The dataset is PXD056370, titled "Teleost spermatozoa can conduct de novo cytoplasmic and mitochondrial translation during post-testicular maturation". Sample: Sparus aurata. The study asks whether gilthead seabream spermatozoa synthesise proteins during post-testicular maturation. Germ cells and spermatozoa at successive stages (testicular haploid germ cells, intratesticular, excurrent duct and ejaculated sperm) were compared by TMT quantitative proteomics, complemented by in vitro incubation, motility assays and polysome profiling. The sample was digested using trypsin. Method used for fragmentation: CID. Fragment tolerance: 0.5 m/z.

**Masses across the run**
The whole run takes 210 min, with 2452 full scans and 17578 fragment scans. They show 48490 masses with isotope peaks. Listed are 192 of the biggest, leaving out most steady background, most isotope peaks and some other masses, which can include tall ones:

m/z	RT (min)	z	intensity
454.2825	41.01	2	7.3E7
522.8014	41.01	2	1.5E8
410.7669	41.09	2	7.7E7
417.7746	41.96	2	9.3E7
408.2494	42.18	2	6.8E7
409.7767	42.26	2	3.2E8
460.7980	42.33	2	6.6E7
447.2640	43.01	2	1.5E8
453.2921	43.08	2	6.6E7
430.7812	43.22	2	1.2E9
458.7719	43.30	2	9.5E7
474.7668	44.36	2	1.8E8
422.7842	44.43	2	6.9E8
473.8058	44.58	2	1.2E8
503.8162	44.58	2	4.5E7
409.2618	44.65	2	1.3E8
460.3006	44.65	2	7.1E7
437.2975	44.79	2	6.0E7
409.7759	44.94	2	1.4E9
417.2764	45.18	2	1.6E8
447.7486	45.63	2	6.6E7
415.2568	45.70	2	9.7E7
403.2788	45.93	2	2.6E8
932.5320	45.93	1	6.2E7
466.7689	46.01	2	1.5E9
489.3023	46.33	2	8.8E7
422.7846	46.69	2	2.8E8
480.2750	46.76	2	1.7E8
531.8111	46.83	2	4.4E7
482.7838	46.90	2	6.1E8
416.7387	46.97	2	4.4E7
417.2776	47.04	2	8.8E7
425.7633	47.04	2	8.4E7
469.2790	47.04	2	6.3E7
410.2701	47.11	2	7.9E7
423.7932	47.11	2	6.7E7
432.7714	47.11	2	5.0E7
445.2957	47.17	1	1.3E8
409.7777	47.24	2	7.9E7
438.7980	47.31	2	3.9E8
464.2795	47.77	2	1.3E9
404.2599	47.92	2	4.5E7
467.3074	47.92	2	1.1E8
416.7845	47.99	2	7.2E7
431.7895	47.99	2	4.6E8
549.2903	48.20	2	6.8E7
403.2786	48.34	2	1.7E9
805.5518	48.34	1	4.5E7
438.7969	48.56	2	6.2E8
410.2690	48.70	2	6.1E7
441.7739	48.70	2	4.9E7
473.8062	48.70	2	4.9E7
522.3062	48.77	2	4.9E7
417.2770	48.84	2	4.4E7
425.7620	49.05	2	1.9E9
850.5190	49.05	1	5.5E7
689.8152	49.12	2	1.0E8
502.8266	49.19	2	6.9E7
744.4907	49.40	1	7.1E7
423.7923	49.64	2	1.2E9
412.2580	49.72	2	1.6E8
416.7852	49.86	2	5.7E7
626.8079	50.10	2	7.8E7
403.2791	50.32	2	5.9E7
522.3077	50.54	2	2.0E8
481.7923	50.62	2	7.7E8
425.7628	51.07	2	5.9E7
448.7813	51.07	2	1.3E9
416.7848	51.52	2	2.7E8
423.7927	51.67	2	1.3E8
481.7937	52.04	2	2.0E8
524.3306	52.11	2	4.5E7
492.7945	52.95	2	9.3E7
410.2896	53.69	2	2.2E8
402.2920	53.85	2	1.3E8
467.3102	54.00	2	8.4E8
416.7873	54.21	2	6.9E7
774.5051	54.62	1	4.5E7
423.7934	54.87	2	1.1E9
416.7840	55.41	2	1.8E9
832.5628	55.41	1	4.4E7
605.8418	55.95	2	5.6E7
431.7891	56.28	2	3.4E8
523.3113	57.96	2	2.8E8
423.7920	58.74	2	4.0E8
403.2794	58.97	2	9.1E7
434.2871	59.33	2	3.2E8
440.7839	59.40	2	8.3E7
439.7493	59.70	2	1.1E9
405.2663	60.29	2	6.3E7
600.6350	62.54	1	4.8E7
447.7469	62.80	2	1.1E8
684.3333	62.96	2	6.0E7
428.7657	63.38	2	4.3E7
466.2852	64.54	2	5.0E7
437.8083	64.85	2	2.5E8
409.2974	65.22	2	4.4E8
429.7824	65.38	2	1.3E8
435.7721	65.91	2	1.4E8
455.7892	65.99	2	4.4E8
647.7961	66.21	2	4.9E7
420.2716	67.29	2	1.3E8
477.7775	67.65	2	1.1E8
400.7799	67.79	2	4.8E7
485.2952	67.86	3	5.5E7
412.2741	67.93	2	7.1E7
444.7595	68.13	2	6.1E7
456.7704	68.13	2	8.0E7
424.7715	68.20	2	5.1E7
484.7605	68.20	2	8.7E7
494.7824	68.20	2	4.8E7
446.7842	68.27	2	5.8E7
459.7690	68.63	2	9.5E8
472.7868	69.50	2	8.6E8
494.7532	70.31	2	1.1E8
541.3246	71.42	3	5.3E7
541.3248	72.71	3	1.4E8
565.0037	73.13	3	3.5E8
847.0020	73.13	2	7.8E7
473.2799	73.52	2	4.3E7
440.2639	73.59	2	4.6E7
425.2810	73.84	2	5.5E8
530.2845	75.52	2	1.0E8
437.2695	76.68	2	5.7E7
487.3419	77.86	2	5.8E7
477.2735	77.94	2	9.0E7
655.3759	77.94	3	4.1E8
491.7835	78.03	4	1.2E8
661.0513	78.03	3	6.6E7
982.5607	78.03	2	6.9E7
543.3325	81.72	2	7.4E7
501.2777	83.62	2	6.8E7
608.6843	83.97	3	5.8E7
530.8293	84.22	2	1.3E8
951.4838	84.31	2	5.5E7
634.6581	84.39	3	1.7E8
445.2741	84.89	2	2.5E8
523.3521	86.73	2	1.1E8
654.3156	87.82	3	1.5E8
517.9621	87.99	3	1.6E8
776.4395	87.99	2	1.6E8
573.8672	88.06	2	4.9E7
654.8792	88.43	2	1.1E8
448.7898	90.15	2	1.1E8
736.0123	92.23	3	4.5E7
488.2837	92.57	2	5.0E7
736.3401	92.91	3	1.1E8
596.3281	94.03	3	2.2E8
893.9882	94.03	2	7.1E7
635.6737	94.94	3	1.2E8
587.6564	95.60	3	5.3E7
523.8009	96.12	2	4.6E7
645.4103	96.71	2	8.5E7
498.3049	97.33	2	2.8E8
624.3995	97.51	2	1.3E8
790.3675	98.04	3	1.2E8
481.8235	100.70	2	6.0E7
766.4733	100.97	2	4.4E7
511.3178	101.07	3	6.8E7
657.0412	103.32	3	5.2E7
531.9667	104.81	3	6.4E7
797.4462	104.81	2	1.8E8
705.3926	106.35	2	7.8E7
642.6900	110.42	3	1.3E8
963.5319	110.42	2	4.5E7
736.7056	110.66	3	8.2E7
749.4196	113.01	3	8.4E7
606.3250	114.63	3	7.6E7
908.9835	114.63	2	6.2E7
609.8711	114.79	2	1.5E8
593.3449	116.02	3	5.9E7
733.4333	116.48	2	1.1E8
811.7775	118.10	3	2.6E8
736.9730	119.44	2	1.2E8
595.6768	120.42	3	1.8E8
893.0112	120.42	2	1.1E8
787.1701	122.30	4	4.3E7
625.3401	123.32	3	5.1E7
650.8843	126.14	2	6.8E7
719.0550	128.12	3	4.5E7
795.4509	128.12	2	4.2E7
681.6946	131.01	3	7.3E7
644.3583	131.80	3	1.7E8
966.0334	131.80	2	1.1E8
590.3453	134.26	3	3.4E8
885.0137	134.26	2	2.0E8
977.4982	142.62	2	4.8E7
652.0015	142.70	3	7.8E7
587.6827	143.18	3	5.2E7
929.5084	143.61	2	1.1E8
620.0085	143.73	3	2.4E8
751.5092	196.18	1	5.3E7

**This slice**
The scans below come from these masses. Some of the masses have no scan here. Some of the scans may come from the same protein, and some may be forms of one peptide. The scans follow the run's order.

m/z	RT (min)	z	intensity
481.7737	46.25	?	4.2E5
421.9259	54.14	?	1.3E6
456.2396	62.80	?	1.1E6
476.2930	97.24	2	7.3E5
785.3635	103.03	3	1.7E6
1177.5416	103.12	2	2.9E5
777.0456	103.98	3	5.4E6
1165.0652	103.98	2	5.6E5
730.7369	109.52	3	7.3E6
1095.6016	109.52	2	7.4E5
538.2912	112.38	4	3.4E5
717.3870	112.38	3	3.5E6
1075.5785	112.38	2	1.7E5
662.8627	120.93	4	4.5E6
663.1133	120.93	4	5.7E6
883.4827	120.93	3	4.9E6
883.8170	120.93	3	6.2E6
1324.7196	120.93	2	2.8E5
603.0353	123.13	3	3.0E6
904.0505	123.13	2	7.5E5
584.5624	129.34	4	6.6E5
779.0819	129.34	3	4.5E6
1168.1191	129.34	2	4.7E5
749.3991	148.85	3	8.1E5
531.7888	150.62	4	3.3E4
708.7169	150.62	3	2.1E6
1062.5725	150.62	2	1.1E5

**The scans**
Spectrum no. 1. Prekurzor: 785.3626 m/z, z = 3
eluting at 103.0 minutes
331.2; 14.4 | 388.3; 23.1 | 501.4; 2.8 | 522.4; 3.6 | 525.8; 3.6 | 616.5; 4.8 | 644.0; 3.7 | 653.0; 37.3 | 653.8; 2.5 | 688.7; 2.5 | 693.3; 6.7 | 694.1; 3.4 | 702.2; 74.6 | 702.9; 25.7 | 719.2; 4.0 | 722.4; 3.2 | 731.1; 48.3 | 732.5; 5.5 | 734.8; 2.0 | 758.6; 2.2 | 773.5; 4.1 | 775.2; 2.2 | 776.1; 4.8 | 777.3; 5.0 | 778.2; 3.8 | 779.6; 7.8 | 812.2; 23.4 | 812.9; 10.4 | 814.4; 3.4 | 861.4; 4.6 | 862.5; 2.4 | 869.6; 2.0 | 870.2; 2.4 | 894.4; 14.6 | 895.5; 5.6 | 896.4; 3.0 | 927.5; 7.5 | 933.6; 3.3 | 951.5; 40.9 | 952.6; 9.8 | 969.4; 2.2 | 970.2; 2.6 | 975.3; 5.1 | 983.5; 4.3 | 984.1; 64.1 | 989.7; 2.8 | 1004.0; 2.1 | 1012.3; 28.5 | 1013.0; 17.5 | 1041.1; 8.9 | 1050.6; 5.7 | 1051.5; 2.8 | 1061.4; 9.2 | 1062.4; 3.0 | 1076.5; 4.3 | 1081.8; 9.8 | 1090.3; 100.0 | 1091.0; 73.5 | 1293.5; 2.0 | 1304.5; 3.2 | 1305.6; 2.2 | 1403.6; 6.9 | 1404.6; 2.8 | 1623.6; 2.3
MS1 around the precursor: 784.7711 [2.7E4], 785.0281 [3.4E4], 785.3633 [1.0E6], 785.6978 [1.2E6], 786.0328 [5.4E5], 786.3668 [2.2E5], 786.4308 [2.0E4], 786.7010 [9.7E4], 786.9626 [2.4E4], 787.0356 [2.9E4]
Ranked matches:
1. (tmt)-EDEEESLNEVGYDDIGGVR - 99%
Source protein: Transitional endoplasmic reticulum ATPase (VCP, A0A671VWG5)
Ion assignments:
331.2  y3
388.3  y4
501.4  y5
525.8  y10^2
616.5  y6
644.0  b9-18^2
653.0  b9^2
693.3  b10-18^2
702.2  b10^2
731.1  b11^2
732.5  b4
812.2  y15^2 or b12^2
861.4  b5
862.5  b5 13C
894.4  y8
895.5  y8 13C
927.5  b14^2
951.5  y9
952.6  y9 13C
984.1  b15^2
1012.3  b16^2
1041.1  b17^2
1050.6  y10
1051.5  y10 13C
1061.4  b7
1062.4  b7 13C
1081.8  b18-18^2
1090.3  b18^2
1293.5  y12
1304.5  b9
1305.6  b9 13C
1403.6  b10
1404.6  b10 13C
1623.6  b12

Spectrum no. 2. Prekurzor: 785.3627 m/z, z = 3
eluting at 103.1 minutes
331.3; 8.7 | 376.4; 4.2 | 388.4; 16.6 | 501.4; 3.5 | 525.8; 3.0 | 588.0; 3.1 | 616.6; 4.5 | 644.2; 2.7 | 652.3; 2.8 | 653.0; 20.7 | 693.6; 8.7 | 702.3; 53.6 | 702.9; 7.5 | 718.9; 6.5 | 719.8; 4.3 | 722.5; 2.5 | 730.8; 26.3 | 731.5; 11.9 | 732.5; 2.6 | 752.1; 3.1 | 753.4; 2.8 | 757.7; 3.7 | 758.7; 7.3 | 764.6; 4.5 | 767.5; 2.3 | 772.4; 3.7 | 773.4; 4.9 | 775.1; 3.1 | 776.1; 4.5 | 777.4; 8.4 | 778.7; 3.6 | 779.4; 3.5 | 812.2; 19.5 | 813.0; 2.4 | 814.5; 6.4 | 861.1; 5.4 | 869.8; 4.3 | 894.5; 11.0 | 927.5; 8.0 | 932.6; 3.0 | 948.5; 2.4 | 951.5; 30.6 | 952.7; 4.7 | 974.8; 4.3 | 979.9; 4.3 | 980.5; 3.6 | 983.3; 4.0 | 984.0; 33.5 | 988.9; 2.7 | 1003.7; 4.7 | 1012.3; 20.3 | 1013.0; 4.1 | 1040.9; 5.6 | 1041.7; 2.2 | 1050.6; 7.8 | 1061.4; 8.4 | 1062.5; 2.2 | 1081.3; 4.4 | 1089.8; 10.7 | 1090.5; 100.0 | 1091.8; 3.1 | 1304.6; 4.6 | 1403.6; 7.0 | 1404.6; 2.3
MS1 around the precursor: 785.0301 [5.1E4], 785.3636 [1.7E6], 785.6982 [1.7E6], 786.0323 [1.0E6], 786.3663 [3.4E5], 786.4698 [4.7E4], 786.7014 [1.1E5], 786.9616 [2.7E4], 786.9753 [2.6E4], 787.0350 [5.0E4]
Same precursor as scan 1 and at about the same time. The peaks in common include that scan's y3, y4, y5, y6, y8, y9, y10 and y10^2.
Ranked matches:
1. (tmt)-EDEEESLNEVGYDDIGGVR - 99%
Source protein: Transitional endoplasmic reticulum ATPase (VCP, A0A671VWG5)
Ion assignments:
331.3  y3
388.4  y4
501.4  y5
525.8  y10^2
616.6  y6
653.0  b9^2
693.6  b10-18^2
702.3  b10^2
730.8  b11^2
731.5  y7
812.2  y15^2
894.5  y8
927.5  b14^2
948.5  b6
951.5  y9
952.7  y9 13C
984.0  b15^2
1012.3  b16^2
1050.6  y10
1061.4  b7
1062.5  b7 13C
1090.5  b18^2
1304.6  b9
1403.6  b10
1404.6  b10 13C

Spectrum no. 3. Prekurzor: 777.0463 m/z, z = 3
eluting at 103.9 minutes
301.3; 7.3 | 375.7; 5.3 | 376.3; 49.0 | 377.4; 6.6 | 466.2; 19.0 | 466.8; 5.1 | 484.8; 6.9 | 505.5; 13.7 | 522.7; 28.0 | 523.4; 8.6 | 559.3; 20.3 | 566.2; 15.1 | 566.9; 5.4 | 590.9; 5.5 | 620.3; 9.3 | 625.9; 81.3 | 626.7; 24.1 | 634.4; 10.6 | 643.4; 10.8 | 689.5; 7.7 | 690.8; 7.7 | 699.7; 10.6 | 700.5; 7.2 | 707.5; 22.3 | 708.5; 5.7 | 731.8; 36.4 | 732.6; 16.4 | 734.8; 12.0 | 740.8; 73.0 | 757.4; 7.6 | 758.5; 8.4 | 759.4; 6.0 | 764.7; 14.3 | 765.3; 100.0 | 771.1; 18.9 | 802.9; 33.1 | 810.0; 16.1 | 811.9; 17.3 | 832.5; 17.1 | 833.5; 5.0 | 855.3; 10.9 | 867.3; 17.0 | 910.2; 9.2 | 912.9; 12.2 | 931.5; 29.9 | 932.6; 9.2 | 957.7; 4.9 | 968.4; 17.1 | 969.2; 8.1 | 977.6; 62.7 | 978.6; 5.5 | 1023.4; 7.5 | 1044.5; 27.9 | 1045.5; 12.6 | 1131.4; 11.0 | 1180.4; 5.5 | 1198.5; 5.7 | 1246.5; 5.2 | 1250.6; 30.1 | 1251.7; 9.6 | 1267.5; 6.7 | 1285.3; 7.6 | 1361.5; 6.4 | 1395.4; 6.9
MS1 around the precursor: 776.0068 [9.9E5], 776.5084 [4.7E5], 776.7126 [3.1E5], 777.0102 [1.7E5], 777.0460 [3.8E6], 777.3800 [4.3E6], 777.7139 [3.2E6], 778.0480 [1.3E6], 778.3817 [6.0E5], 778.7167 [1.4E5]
Ranked matches:
1. (tmt)-ETVC(cam)IVLSDDTC(cam)SDEK(tmt) - 99%
Source protein: Transitional endoplasmic reticulum ATPase (VCP, A0A671VWG5)
Ion assignments:
376.3  y1
377.4  y1 13C
484.8  y6^2
505.5  y2
559.3  b3
566.2  b8^2
590.9  y8-18^2
620.3  y3
634.4  y9-18^2
643.4  y9^2
689.5  y4-18
699.7  y10^2
707.5  y4
708.5  y4 13C
731.8  b11^2
771.1  prec-18^3
802.9  b12-18^2
811.9  b12^2
832.5  b5
833.5  b5 13C
855.3  b13^2
867.3  y5
912.9  b14^2
931.5  b6
932.6  b6 13C
968.4  y6
969.2  y6 13C
977.6  b15^2
1044.5  b7
1045.5  b7 13C
1198.5  y8
1246.5  b9
1267.5  y9-18

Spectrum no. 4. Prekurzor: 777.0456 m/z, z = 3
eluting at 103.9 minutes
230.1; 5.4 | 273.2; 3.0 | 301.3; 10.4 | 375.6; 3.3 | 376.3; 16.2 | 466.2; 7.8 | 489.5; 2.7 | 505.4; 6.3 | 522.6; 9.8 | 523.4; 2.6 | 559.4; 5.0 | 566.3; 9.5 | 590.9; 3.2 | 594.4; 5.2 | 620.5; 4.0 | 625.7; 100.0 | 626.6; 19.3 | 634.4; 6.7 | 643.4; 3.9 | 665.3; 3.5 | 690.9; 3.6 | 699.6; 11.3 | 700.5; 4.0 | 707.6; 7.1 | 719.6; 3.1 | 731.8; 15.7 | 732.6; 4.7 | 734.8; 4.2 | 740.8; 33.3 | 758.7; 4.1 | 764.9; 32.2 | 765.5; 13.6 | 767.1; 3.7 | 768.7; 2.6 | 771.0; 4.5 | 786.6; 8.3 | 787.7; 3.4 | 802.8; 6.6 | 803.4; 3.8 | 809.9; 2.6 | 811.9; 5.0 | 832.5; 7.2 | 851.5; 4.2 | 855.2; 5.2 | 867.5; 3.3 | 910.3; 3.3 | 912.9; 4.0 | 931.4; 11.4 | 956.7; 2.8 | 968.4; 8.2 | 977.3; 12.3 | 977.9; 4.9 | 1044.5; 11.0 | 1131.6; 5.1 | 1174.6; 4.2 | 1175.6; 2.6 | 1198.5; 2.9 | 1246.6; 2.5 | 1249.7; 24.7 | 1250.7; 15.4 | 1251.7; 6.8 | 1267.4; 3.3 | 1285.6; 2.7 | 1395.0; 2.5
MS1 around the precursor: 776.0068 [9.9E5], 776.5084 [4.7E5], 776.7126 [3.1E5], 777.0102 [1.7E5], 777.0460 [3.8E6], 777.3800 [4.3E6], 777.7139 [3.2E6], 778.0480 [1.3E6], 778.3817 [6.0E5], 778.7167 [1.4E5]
The same precursor as scan 3 and at about the same time. The peaks in common include scan 3's y2, y3, y4, y5, y6, y8, y9^2 and y10^2.
Ranked matches:
1. (tmt)-ETVC(cam)IVLSDDTC(cam)SDEK(tmt) - 99%
Source protein: Transitional endoplasmic reticulum ATPase (VCP, A0A671VWG5)
Ion assignments:
376.3  y1
505.4  y2
559.4  b3
566.3  b8^2
620.5  y3
643.4  y9^2
699.6  y10^2
707.6  y4
719.6  b4
731.8  b11^2
740.8  y11-18^2 or y11-17^2
832.5  b5
867.5  y5
931.4  b6
968.4  y6
977.3  y15-18^2 or b15^2
1044.5  b7
1131.6  b8
1198.5  y8
1246.6  b9
1285.6  y9

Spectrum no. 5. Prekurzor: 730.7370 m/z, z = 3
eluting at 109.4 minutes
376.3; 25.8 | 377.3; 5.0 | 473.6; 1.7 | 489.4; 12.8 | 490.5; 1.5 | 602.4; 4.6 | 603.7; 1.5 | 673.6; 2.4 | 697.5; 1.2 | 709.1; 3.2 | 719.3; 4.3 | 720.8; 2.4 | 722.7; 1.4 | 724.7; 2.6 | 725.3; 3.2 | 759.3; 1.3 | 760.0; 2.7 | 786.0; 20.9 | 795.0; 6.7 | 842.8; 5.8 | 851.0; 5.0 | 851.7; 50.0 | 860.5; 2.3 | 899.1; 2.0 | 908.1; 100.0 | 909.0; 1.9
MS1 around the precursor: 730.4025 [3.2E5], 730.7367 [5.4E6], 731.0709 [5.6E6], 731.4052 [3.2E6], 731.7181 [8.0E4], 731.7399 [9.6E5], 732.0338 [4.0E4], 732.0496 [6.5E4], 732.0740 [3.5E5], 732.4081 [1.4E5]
Ranked matches:
1. (ac)-ASGGESK(tmt)NDDLATAILK(tmt) - 90%
Source protein: Transitional endoplasmic reticulum ATPase (VCP, A0A671VWG5)
Ion assignments:
376.3  y1
377.3  y1 13C
489.4  y2
490.5  y2 13C
602.4  y3
709.1  b12^2
786.0  b14-18^2
795.0  b14^2
851.7  b15^2
860.5  a7
899.1  b16-18^2
908.1  b16^2

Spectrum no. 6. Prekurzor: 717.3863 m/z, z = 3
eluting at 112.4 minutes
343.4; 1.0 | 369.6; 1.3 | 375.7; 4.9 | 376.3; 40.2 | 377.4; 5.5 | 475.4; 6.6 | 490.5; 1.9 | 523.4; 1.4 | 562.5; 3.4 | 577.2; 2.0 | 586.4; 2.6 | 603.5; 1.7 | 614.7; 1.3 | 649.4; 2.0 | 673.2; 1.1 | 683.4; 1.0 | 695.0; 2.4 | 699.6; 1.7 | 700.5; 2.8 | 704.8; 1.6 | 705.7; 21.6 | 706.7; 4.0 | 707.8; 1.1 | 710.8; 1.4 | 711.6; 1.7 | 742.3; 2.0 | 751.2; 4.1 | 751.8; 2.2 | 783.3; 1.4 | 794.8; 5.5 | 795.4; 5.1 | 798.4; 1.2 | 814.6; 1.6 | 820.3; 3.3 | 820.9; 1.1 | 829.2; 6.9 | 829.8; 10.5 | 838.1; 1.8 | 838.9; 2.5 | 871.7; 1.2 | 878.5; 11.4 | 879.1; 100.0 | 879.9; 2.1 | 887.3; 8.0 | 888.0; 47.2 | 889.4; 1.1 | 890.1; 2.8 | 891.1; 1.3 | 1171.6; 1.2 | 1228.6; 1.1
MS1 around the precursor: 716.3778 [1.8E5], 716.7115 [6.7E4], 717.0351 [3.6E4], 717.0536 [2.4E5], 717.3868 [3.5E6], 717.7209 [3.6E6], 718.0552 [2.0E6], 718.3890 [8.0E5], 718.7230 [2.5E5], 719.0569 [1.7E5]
Ranked matches:
1. (tmt)-AQEAIENSVGC(cam)LSSVK(tmt) - 90%
Source protein: Outer dynein arm-docking complex subunit 4 (ODAD4, A0A671XMQ9)
Ion assignments:
376.3  y1
377.4  y1 13C
475.4  y2
562.5  y3
586.4  b9^2
649.4  y4
695.0  b11^2
829.8  b14-18^2
879.1  b15-18^2
888.0  b15^2

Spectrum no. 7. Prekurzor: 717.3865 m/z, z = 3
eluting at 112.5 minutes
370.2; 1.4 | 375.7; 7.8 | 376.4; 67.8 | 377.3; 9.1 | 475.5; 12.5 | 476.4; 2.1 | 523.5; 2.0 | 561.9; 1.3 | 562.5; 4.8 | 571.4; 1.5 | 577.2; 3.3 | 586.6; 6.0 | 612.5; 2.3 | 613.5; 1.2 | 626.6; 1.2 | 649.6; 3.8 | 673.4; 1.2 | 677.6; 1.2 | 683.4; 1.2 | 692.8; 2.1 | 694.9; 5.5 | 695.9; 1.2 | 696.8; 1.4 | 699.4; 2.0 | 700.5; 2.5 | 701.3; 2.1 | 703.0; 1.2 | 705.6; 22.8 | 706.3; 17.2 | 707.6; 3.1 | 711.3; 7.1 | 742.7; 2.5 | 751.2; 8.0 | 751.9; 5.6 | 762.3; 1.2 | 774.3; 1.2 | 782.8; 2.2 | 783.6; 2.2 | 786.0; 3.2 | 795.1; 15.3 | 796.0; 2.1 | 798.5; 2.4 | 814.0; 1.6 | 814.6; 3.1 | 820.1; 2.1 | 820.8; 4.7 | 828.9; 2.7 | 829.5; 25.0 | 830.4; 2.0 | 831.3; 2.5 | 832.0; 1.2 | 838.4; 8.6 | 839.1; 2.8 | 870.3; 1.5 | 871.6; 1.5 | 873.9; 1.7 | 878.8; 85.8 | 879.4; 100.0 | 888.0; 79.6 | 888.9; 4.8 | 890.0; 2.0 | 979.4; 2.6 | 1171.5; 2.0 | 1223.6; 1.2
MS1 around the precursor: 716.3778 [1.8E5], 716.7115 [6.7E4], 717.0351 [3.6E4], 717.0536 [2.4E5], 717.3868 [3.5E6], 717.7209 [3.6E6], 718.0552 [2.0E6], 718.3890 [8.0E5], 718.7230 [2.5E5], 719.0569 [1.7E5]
The same precursor as scan 6 and at about the same time. The peaks in common include scan 6's b9^2, b15^2, y1, y2, y3 and y4.
Ranked matches:
1. (tmt)-AQEAIENSVGC(cam)LSSVK(tmt) - 90%
Source protein: Outer dynein arm-docking complex subunit 4 (ODAD4, A0A671XMQ9)
Ion assignments:
376.4  y1
377.3  y1 13C
475.5  y2
476.4  y2 13C
562.5  y3
586.6  b9^2
649.6  y4
751.2  b12^2
795.1  b13^2
829.5  b14-18^2
838.4  b14^2
879.4  b15-18^2
888.0  b15^2

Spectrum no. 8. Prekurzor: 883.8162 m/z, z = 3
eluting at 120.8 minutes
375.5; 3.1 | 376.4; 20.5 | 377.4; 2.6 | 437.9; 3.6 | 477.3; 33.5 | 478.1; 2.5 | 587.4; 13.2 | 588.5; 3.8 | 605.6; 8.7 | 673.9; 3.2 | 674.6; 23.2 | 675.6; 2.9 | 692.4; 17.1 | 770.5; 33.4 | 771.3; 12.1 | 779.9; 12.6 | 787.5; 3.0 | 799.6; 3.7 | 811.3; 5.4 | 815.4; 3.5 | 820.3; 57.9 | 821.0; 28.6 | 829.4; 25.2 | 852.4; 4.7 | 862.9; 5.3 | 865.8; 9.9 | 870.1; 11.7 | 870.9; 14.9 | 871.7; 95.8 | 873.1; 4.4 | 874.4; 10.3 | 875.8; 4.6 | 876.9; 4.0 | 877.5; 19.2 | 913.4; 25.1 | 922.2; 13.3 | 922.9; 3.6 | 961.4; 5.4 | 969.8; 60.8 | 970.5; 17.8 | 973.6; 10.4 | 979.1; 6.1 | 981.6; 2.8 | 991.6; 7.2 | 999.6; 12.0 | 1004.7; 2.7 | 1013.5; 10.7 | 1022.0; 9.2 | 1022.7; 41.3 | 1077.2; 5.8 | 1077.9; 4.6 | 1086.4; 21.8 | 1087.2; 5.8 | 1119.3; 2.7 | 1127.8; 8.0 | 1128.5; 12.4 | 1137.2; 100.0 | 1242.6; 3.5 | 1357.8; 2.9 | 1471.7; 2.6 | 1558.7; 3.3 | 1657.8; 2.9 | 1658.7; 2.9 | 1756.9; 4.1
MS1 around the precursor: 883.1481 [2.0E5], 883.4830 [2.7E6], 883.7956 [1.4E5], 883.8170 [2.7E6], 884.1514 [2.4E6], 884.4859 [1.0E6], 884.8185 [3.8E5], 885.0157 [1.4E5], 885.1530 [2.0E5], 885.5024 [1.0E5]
Ranked matches:
1. (tmt)-LIVDESINEDNSVVSLSQTK(tmt) selected as M+1 - 99%
Source protein: Transitional endoplasmic reticulum ATPase (VCP, A0A671VWG5)
Ion assignments:
376.4  y1
377.4  y1 13C
477.3  y2
478.1  y2 13C
587.4  y3-18
588.5  y3-18 13C
605.6  y3
692.4  y4
779.9  b12^2
787.5  y5-18
799.6  b5
820.3  b13-18^2
829.4  b13^2
870.1  b14-18^2
873.1  y14-18^2
874.4  y6-18
877.5  prec-18^3
913.4  b15-18^2
922.2  b15^2
969.8  b16-18^2
973.6  y7-18
979.1  b16^2
991.6  y7
999.6  b7
1013.5  b17-18^2
1022.7  b17^2
1086.4  b18^2
1128.5  b19-18^2 or b19-17^2
1137.2  b19^2
1242.6  b9
1357.8  b10
1471.7  b11
1558.7  b12
1657.8  b13
1658.7  b13 13C
1756.9  b14

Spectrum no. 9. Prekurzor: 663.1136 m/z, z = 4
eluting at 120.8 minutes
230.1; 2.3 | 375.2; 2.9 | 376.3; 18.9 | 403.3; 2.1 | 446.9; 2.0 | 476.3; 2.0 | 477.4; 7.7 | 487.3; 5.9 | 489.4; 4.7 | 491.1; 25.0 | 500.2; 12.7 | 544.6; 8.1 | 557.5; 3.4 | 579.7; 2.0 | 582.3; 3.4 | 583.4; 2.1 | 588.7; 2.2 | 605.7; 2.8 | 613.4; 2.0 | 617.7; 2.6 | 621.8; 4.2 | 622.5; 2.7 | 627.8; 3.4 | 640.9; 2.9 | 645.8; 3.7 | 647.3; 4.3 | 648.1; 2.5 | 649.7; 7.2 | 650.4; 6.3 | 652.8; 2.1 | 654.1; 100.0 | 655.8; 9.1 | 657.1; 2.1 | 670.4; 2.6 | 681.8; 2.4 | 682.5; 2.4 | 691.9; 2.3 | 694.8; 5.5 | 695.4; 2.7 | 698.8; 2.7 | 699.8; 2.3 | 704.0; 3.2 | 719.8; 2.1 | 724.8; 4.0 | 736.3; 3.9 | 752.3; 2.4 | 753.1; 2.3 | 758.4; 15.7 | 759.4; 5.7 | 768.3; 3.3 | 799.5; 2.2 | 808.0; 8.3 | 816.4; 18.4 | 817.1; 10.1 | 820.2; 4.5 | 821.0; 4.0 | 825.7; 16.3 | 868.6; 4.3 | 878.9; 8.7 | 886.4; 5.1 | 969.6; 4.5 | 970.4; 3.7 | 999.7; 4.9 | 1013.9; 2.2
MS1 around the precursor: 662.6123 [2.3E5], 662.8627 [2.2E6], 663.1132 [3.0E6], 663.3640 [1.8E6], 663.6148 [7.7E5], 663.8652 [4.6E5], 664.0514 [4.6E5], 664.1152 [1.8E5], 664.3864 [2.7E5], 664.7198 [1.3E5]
Ranked matches:
1. (tmt)-LIVDESINEDNSVVSLSQTK(tmt) selected as M+1 - 99%
Source protein: Transitional endoplasmic reticulum ATPase (VCP, A0A671VWG5)
Ion assignments:
376.3  y1
477.4  y2
704.0  y11^2
799.5  b5
816.4  y13-18^2
825.7  y13^2
878.9  b14^2
886.4  b6
999.7  b7

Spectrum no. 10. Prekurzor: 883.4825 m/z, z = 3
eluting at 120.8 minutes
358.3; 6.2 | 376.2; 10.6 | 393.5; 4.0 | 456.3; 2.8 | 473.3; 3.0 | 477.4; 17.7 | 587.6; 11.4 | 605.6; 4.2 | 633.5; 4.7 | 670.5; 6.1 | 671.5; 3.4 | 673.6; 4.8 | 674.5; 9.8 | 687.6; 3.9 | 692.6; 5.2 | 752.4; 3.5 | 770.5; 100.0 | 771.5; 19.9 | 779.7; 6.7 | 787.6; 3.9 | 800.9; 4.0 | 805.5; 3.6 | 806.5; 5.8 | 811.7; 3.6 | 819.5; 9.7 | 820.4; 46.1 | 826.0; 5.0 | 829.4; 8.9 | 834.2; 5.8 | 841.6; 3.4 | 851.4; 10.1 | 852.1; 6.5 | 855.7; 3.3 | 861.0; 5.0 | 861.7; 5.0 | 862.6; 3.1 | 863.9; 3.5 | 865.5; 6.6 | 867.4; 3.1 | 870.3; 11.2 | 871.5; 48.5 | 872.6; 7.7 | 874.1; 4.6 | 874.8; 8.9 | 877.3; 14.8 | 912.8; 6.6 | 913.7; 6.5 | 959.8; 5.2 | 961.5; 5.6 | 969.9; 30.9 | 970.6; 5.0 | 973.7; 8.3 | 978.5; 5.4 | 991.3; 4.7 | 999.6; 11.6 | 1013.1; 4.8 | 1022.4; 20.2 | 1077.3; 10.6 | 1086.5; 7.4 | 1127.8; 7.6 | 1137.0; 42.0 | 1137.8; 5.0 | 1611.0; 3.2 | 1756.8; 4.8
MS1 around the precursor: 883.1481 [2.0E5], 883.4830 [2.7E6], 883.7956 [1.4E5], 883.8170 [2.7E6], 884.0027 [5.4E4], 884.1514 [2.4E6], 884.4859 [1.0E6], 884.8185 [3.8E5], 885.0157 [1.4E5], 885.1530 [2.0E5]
Ranked matches:
1. (tmt)-LIVDESINEDNSVVSLSQTK(tmt) - 99%
Source protein: Transitional endoplasmic reticulum ATPase (VCP, A0A671VWG5)
Ion assignments:
358.3  y1-18
376.2  y1
456.3  b2
477.4  y2
674.5  y4-18
692.6  y4
787.6  y5-18
805.5  y5
820.4  b13-18^2
829.4  b13^2
969.9  b16-18^2
973.7  y7-18
999.6  b7
1022.4  b17^2
1137.0  b19^2
1756.8  b14

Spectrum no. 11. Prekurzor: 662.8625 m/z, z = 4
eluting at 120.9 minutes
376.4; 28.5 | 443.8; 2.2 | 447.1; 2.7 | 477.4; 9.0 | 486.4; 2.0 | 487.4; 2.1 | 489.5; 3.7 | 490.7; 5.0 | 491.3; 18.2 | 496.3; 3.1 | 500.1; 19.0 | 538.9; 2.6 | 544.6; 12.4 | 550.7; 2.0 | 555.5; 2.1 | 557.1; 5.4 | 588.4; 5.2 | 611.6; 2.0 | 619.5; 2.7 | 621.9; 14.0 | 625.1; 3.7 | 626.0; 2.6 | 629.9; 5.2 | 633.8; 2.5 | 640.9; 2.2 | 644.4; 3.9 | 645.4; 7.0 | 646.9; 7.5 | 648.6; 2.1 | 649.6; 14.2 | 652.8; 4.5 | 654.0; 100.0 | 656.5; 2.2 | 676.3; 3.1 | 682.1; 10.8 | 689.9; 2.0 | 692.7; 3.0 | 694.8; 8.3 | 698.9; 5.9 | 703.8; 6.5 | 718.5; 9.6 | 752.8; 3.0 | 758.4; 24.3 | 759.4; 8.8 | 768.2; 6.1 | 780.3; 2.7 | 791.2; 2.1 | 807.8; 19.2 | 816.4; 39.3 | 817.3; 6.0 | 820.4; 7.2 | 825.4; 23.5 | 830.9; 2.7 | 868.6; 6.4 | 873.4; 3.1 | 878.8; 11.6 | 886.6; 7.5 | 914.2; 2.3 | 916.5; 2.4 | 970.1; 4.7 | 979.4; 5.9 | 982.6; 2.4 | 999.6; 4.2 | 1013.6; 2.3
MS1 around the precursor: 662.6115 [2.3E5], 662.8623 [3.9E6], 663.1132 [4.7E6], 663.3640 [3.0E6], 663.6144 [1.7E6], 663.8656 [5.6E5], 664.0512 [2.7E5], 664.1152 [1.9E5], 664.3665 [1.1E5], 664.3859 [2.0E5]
Same neutral mass as scan 10, at another charge and at about the same time. Shared peaks include that scan's b7, y1 and y2.
Ranked matches:
1. (tmt)-LIVDESINEDNSVVSLSQTK(tmt) - 99%
Source protein: Transitional endoplasmic reticulum ATPase (VCP, A0A671VWG5)
Ion assignments:
376.4  y1
477.4  y2
555.5  b3
621.9  b9^2
816.4  y13-18^2
825.4  y13^2
868.6  b6-18
886.6  b6
999.6  b7

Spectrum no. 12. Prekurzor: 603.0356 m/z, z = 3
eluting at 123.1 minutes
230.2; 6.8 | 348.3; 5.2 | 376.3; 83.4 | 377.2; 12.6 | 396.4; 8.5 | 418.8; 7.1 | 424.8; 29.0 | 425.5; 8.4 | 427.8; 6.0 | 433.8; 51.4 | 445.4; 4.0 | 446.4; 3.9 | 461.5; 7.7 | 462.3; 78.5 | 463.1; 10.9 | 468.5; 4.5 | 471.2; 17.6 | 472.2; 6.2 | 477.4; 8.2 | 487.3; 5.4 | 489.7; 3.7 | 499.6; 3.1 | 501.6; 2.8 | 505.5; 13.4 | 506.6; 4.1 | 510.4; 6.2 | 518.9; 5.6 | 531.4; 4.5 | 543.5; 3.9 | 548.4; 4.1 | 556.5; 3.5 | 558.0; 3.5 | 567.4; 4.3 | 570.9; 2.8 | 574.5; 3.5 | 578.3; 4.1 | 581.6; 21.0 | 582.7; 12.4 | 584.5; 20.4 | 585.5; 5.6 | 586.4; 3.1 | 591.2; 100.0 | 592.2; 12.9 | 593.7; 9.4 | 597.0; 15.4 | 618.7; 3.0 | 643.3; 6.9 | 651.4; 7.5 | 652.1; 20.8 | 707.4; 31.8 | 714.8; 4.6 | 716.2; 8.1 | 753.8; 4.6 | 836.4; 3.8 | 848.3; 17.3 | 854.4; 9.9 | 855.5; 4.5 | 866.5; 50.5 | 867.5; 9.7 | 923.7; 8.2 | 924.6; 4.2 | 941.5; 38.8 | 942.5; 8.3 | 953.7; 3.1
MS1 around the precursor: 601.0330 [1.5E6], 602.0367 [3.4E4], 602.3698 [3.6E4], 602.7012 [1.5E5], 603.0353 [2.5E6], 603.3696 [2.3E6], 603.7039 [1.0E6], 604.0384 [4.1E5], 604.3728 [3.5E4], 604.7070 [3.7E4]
Ranked matches:
1. (tmt)-LLIIATSPYTEK(tmt) - 90%
Source protein: RuvB-like helicase (RUVBL2, A0A671U7G8)
Ion assignments:
376.3  y1
377.2  y1 13C
427.8  b6^2
433.8  y5^2
462.3  b7-18^2
471.2  b7^2
477.4  y6^2
487.3  y2-18
505.5  y2
506.6  y2 13C
597.0  prec-18^3
652.1  b10^2
707.4  b11-18^2
716.2  b11^2
854.4  b6
855.5  b6 13C
866.5  y5
867.5  y5 13C
923.7  b7-18
924.6  b7-18 13C
941.5  b7
942.5  b7 13C
953.7  y6

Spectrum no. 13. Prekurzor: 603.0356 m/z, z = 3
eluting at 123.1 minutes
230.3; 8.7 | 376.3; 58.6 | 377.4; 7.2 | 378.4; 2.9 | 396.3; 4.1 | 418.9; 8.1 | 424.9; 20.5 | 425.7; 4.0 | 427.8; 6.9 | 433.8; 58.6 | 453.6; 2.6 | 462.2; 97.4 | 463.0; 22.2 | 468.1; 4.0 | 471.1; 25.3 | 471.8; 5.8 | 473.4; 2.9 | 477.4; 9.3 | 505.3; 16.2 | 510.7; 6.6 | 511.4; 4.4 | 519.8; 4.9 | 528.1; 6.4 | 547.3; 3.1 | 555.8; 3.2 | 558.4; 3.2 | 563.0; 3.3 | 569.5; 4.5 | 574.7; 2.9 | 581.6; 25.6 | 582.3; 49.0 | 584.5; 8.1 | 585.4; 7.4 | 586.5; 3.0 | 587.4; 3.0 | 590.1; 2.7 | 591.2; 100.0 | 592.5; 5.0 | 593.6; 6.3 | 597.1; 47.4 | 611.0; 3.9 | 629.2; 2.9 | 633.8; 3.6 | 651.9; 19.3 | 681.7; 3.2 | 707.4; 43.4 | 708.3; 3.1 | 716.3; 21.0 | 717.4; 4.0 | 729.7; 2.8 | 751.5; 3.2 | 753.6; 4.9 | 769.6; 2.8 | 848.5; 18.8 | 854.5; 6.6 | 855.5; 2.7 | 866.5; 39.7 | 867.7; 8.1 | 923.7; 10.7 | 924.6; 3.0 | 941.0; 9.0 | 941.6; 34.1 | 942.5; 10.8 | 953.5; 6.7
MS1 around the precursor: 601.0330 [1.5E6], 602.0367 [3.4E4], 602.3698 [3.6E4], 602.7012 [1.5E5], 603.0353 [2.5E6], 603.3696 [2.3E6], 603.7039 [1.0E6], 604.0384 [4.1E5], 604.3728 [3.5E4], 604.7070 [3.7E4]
Same precursor as scan 12 and at about the same time. Recurring here: scan 12's b10^2, b11^2, y1, y2, y5, y5^2, y6 and y6^2.
Ranked matches:
1. (tmt)-LLIIATSPYTEK(tmt) - 99%
Source protein: RuvB-like helicase (RUVBL2, A0A671U7G8)
Ion assignments:
376.3  y1
377.4  y1 13C
418.9  b6-18^2
427.8  b6^2
433.8  y5^2
462.2  b7-18^2
471.1  b7^2
477.4  y6^2
505.3  y2
569.5  b3
597.1  prec-18^3
651.9  b10^2
707.4  b11-18^2
716.3  b11^2
751.5  y4-18
753.6  b5
848.5  y5-18
854.5  b6
855.5  b6 13C
866.5  y5
867.7  y5 13C
923.7  b7-18
924.6  b7-18 13C
941.6  b7
942.5  b7 13C
953.5  y6

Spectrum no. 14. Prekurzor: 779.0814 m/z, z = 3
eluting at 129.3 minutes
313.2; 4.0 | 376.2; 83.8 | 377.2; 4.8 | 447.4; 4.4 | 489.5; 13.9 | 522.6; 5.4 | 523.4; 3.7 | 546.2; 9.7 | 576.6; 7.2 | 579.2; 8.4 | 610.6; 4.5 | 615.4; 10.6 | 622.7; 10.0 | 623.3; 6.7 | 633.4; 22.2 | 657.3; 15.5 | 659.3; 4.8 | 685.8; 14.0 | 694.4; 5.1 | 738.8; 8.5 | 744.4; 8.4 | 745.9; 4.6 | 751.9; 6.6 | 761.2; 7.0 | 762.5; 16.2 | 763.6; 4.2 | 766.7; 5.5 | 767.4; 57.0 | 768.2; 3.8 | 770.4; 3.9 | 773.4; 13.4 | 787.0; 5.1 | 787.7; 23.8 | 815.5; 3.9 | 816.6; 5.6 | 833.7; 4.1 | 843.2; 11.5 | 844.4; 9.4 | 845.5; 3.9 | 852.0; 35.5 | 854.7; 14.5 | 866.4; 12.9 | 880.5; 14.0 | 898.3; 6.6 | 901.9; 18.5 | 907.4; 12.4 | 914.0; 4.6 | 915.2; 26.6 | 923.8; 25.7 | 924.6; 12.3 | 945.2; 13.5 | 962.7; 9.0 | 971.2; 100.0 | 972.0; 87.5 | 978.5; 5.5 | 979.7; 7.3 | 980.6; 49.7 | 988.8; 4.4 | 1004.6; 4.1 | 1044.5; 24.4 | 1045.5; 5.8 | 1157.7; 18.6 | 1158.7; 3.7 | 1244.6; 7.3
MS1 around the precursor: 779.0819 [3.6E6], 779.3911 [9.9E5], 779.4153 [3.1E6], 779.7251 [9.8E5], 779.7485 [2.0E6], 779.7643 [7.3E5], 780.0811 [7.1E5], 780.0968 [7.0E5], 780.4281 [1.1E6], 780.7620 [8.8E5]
Ranked matches:
1. (tmt)-SLDDIAAELSSGNAEGSLK(tmt) - 99%
Source protein: Outer dynein arm-docking complex subunit 4 (ODAD4, A0A671XMQ9)
Ion assignments:
376.2  y1
377.2  y1 13C
489.5  y2
546.2  y9^2
579.2  b9^2
615.4  y4-18
622.7  b10^2
633.4  y4
657.3  b11-18^2
685.8  b12-18^2
744.4  y5-18
751.9  b13^2
762.5  y5
763.6  y5 13C
787.7  b14^2
815.5  y6-18
833.7  y6
852.0  b15^2
880.5  b16^2
915.2  b17-18^2 or b7
923.8  b17^2
980.6  b18^2
1004.6  y8
1044.5  b8
1045.5  b8 13C
1157.7  b9
1158.7  b9 13C
1244.6  b10

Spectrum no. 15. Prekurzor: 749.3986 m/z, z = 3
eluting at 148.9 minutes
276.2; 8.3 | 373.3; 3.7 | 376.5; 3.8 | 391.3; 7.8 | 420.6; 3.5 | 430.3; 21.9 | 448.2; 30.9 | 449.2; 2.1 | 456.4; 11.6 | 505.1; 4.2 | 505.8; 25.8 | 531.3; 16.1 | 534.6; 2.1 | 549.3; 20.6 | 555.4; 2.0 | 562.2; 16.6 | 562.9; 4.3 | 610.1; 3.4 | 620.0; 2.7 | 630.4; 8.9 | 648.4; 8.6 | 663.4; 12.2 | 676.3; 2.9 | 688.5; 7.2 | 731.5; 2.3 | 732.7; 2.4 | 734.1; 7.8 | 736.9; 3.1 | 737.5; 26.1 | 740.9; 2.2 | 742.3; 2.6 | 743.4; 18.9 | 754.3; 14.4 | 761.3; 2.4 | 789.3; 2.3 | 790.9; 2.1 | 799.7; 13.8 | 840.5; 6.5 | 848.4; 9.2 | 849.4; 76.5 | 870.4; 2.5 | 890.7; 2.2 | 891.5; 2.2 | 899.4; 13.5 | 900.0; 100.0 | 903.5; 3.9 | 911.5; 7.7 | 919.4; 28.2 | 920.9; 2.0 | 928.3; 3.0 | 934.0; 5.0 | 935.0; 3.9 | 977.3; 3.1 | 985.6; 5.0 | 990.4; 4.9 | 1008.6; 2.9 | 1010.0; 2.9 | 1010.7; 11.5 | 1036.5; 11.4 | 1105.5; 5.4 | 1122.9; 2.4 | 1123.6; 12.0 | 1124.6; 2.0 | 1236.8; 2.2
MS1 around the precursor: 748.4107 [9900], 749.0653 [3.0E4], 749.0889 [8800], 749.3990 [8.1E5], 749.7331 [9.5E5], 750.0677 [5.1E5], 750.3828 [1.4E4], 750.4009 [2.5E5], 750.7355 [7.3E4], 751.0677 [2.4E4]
Ranked matches:
1. (tmt)-DPITALAVIDSC(cam)IVTGDTR - 99%
Source protein: Cilia- and flagella-associated protein 251 (CFAP251, A0A671VNC0)
Ion assignments:
276.2  y2
391.3  y3
430.3  y4-18
448.2  y4
449.2  y4 13C
456.4  b7^2
531.3  y5-18
549.3  y5
555.4  b3
562.2  y10^2 or b9^2
620.0  b10^2
630.4  y6-18
648.4  y6
663.4  b11^2
743.4  b12^2 or y7-18
849.4  b14^2
900.0  b15^2
911.5  b7
1008.6  y9
1010.7  b8
1036.5  b18^2
1105.5  y10-18
1123.6  y10
1124.6  y10 13C
1236.8  y11

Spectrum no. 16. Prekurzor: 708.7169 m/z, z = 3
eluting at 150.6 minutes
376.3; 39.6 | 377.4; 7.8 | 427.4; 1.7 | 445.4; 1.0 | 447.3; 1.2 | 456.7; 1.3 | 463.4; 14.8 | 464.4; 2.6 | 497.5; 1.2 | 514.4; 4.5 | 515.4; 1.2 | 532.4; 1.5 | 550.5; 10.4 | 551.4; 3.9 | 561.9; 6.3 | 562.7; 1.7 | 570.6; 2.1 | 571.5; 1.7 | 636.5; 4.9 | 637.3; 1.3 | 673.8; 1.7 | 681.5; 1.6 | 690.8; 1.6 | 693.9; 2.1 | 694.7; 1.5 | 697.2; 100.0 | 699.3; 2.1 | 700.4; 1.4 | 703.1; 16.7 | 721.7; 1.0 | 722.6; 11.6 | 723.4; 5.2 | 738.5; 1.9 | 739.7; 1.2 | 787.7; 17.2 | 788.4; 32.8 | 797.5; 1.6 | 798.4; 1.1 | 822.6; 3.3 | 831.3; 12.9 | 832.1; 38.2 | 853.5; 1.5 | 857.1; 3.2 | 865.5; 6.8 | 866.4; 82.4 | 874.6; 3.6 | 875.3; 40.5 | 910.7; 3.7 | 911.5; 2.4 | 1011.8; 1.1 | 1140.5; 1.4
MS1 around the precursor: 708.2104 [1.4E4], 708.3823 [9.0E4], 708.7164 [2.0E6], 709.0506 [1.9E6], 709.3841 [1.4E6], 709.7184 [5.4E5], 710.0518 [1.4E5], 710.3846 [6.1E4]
Ranked matches:
1. (tmt)-VINQILTEMDGMSSK(tmt) - 90%
Source protein: Transitional endoplasmic reticulum ATPase (VCP, A0A671VWG5)
Ion assignments:
376.3  y1
377.4  y1 13C
463.4  y2
464.4  y2 13C
550.5  y3
551.4  y3 13C
561.9  b8-18^2
636.5  b9^2
693.9  b10^2
703.1  prec-18^3
722.6  b11^2
787.7  b12^2
822.6  b13-18^2
831.3  b13^2
875.3  b14^2
910.7  b6
911.5  b6 13C

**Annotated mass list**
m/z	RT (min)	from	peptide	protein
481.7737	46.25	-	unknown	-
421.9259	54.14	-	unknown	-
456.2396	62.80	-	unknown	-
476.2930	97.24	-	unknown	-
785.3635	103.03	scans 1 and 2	(tmt)-EDEEESLNEVGYDDIGGVR	VCP
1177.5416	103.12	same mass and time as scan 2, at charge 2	(tmt)-EDEEESLNEVGYDDIGGVR	VCP
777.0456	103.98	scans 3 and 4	(tmt)-ETVC(cam)IVLSDDTC(cam)SDEK(tmt)	VCP
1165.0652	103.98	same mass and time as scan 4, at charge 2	(tmt)-ETVC(cam)IVLSDDTC(cam)SDEK(tmt)	VCP
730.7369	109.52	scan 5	(ac)-ASGGESK(tmt)NDDLATAILK(tmt)	VCP
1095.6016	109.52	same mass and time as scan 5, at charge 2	(ac)-ASGGESK(tmt)NDDLATAILK(tmt)	VCP
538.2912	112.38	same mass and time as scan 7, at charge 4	(tmt)-AQEAIENSVGC(cam)LSSVK(tmt)	ODAD4
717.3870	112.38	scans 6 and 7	(tmt)-AQEAIENSVGC(cam)LSSVK(tmt)	ODAD4
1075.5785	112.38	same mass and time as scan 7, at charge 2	(tmt)-AQEAIENSVGC(cam)LSSVK(tmt)	ODAD4
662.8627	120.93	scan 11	(tmt)-LIVDESINEDNSVVSLSQTK(tmt)	VCP
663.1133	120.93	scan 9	(tmt)-LIVDESINEDNSVVSLSQTK(tmt) selected as M+1	VCP
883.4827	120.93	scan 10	(tmt)-LIVDESINEDNSVVSLSQTK(tmt)	VCP
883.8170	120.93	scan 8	(tmt)-LIVDESINEDNSVVSLSQTK(tmt) selected as M+1	VCP
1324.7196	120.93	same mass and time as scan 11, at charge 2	(tmt)-LIVDESINEDNSVVSLSQTK(tmt)	VCP
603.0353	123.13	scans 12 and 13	(tmt)-LLIIATSPYTEK(tmt)	RUVBL2
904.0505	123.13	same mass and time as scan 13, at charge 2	(tmt)-LLIIATSPYTEK(tmt)	RUVBL2
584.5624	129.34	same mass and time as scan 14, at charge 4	(tmt)-SLDDIAAELSSGNAEGSLK(tmt)	ODAD4
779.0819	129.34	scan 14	(tmt)-SLDDIAAELSSGNAEGSLK(tmt)	ODAD4
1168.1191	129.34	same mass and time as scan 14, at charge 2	(tmt)-SLDDIAAELSSGNAEGSLK(tmt)	ODAD4
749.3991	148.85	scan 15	(tmt)-DPITALAVIDSC(cam)IVTGDTR	CFAP251
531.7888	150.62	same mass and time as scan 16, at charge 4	(tmt)-VINQILTEMDGMSSK(tmt)	VCP
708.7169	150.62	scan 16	(tmt)-VINQILTEMDGMSSK(tmt)	VCP
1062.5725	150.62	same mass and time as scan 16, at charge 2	(tmt)-VINQILTEMDGMSSK(tmt)	VCP

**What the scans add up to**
- Scans 1, 2, 3, 4, 5, 8, 9, 10, 11 and 16: 5 peptides of Transitional endoplasmic reticulum ATPase (VCP, A0A671VWG5). These scans cover residues 2-18, 26-45, 66-81, 192-210 and 600-614 of its 806 residues.
- Scans 6, 7 and 14: 2 peptides of Outer dynein arm-docking complex subunit 4 (ODAD4, A0A671XMQ9). These scans cover residues 132-147 and 267-285 of its 372 residues.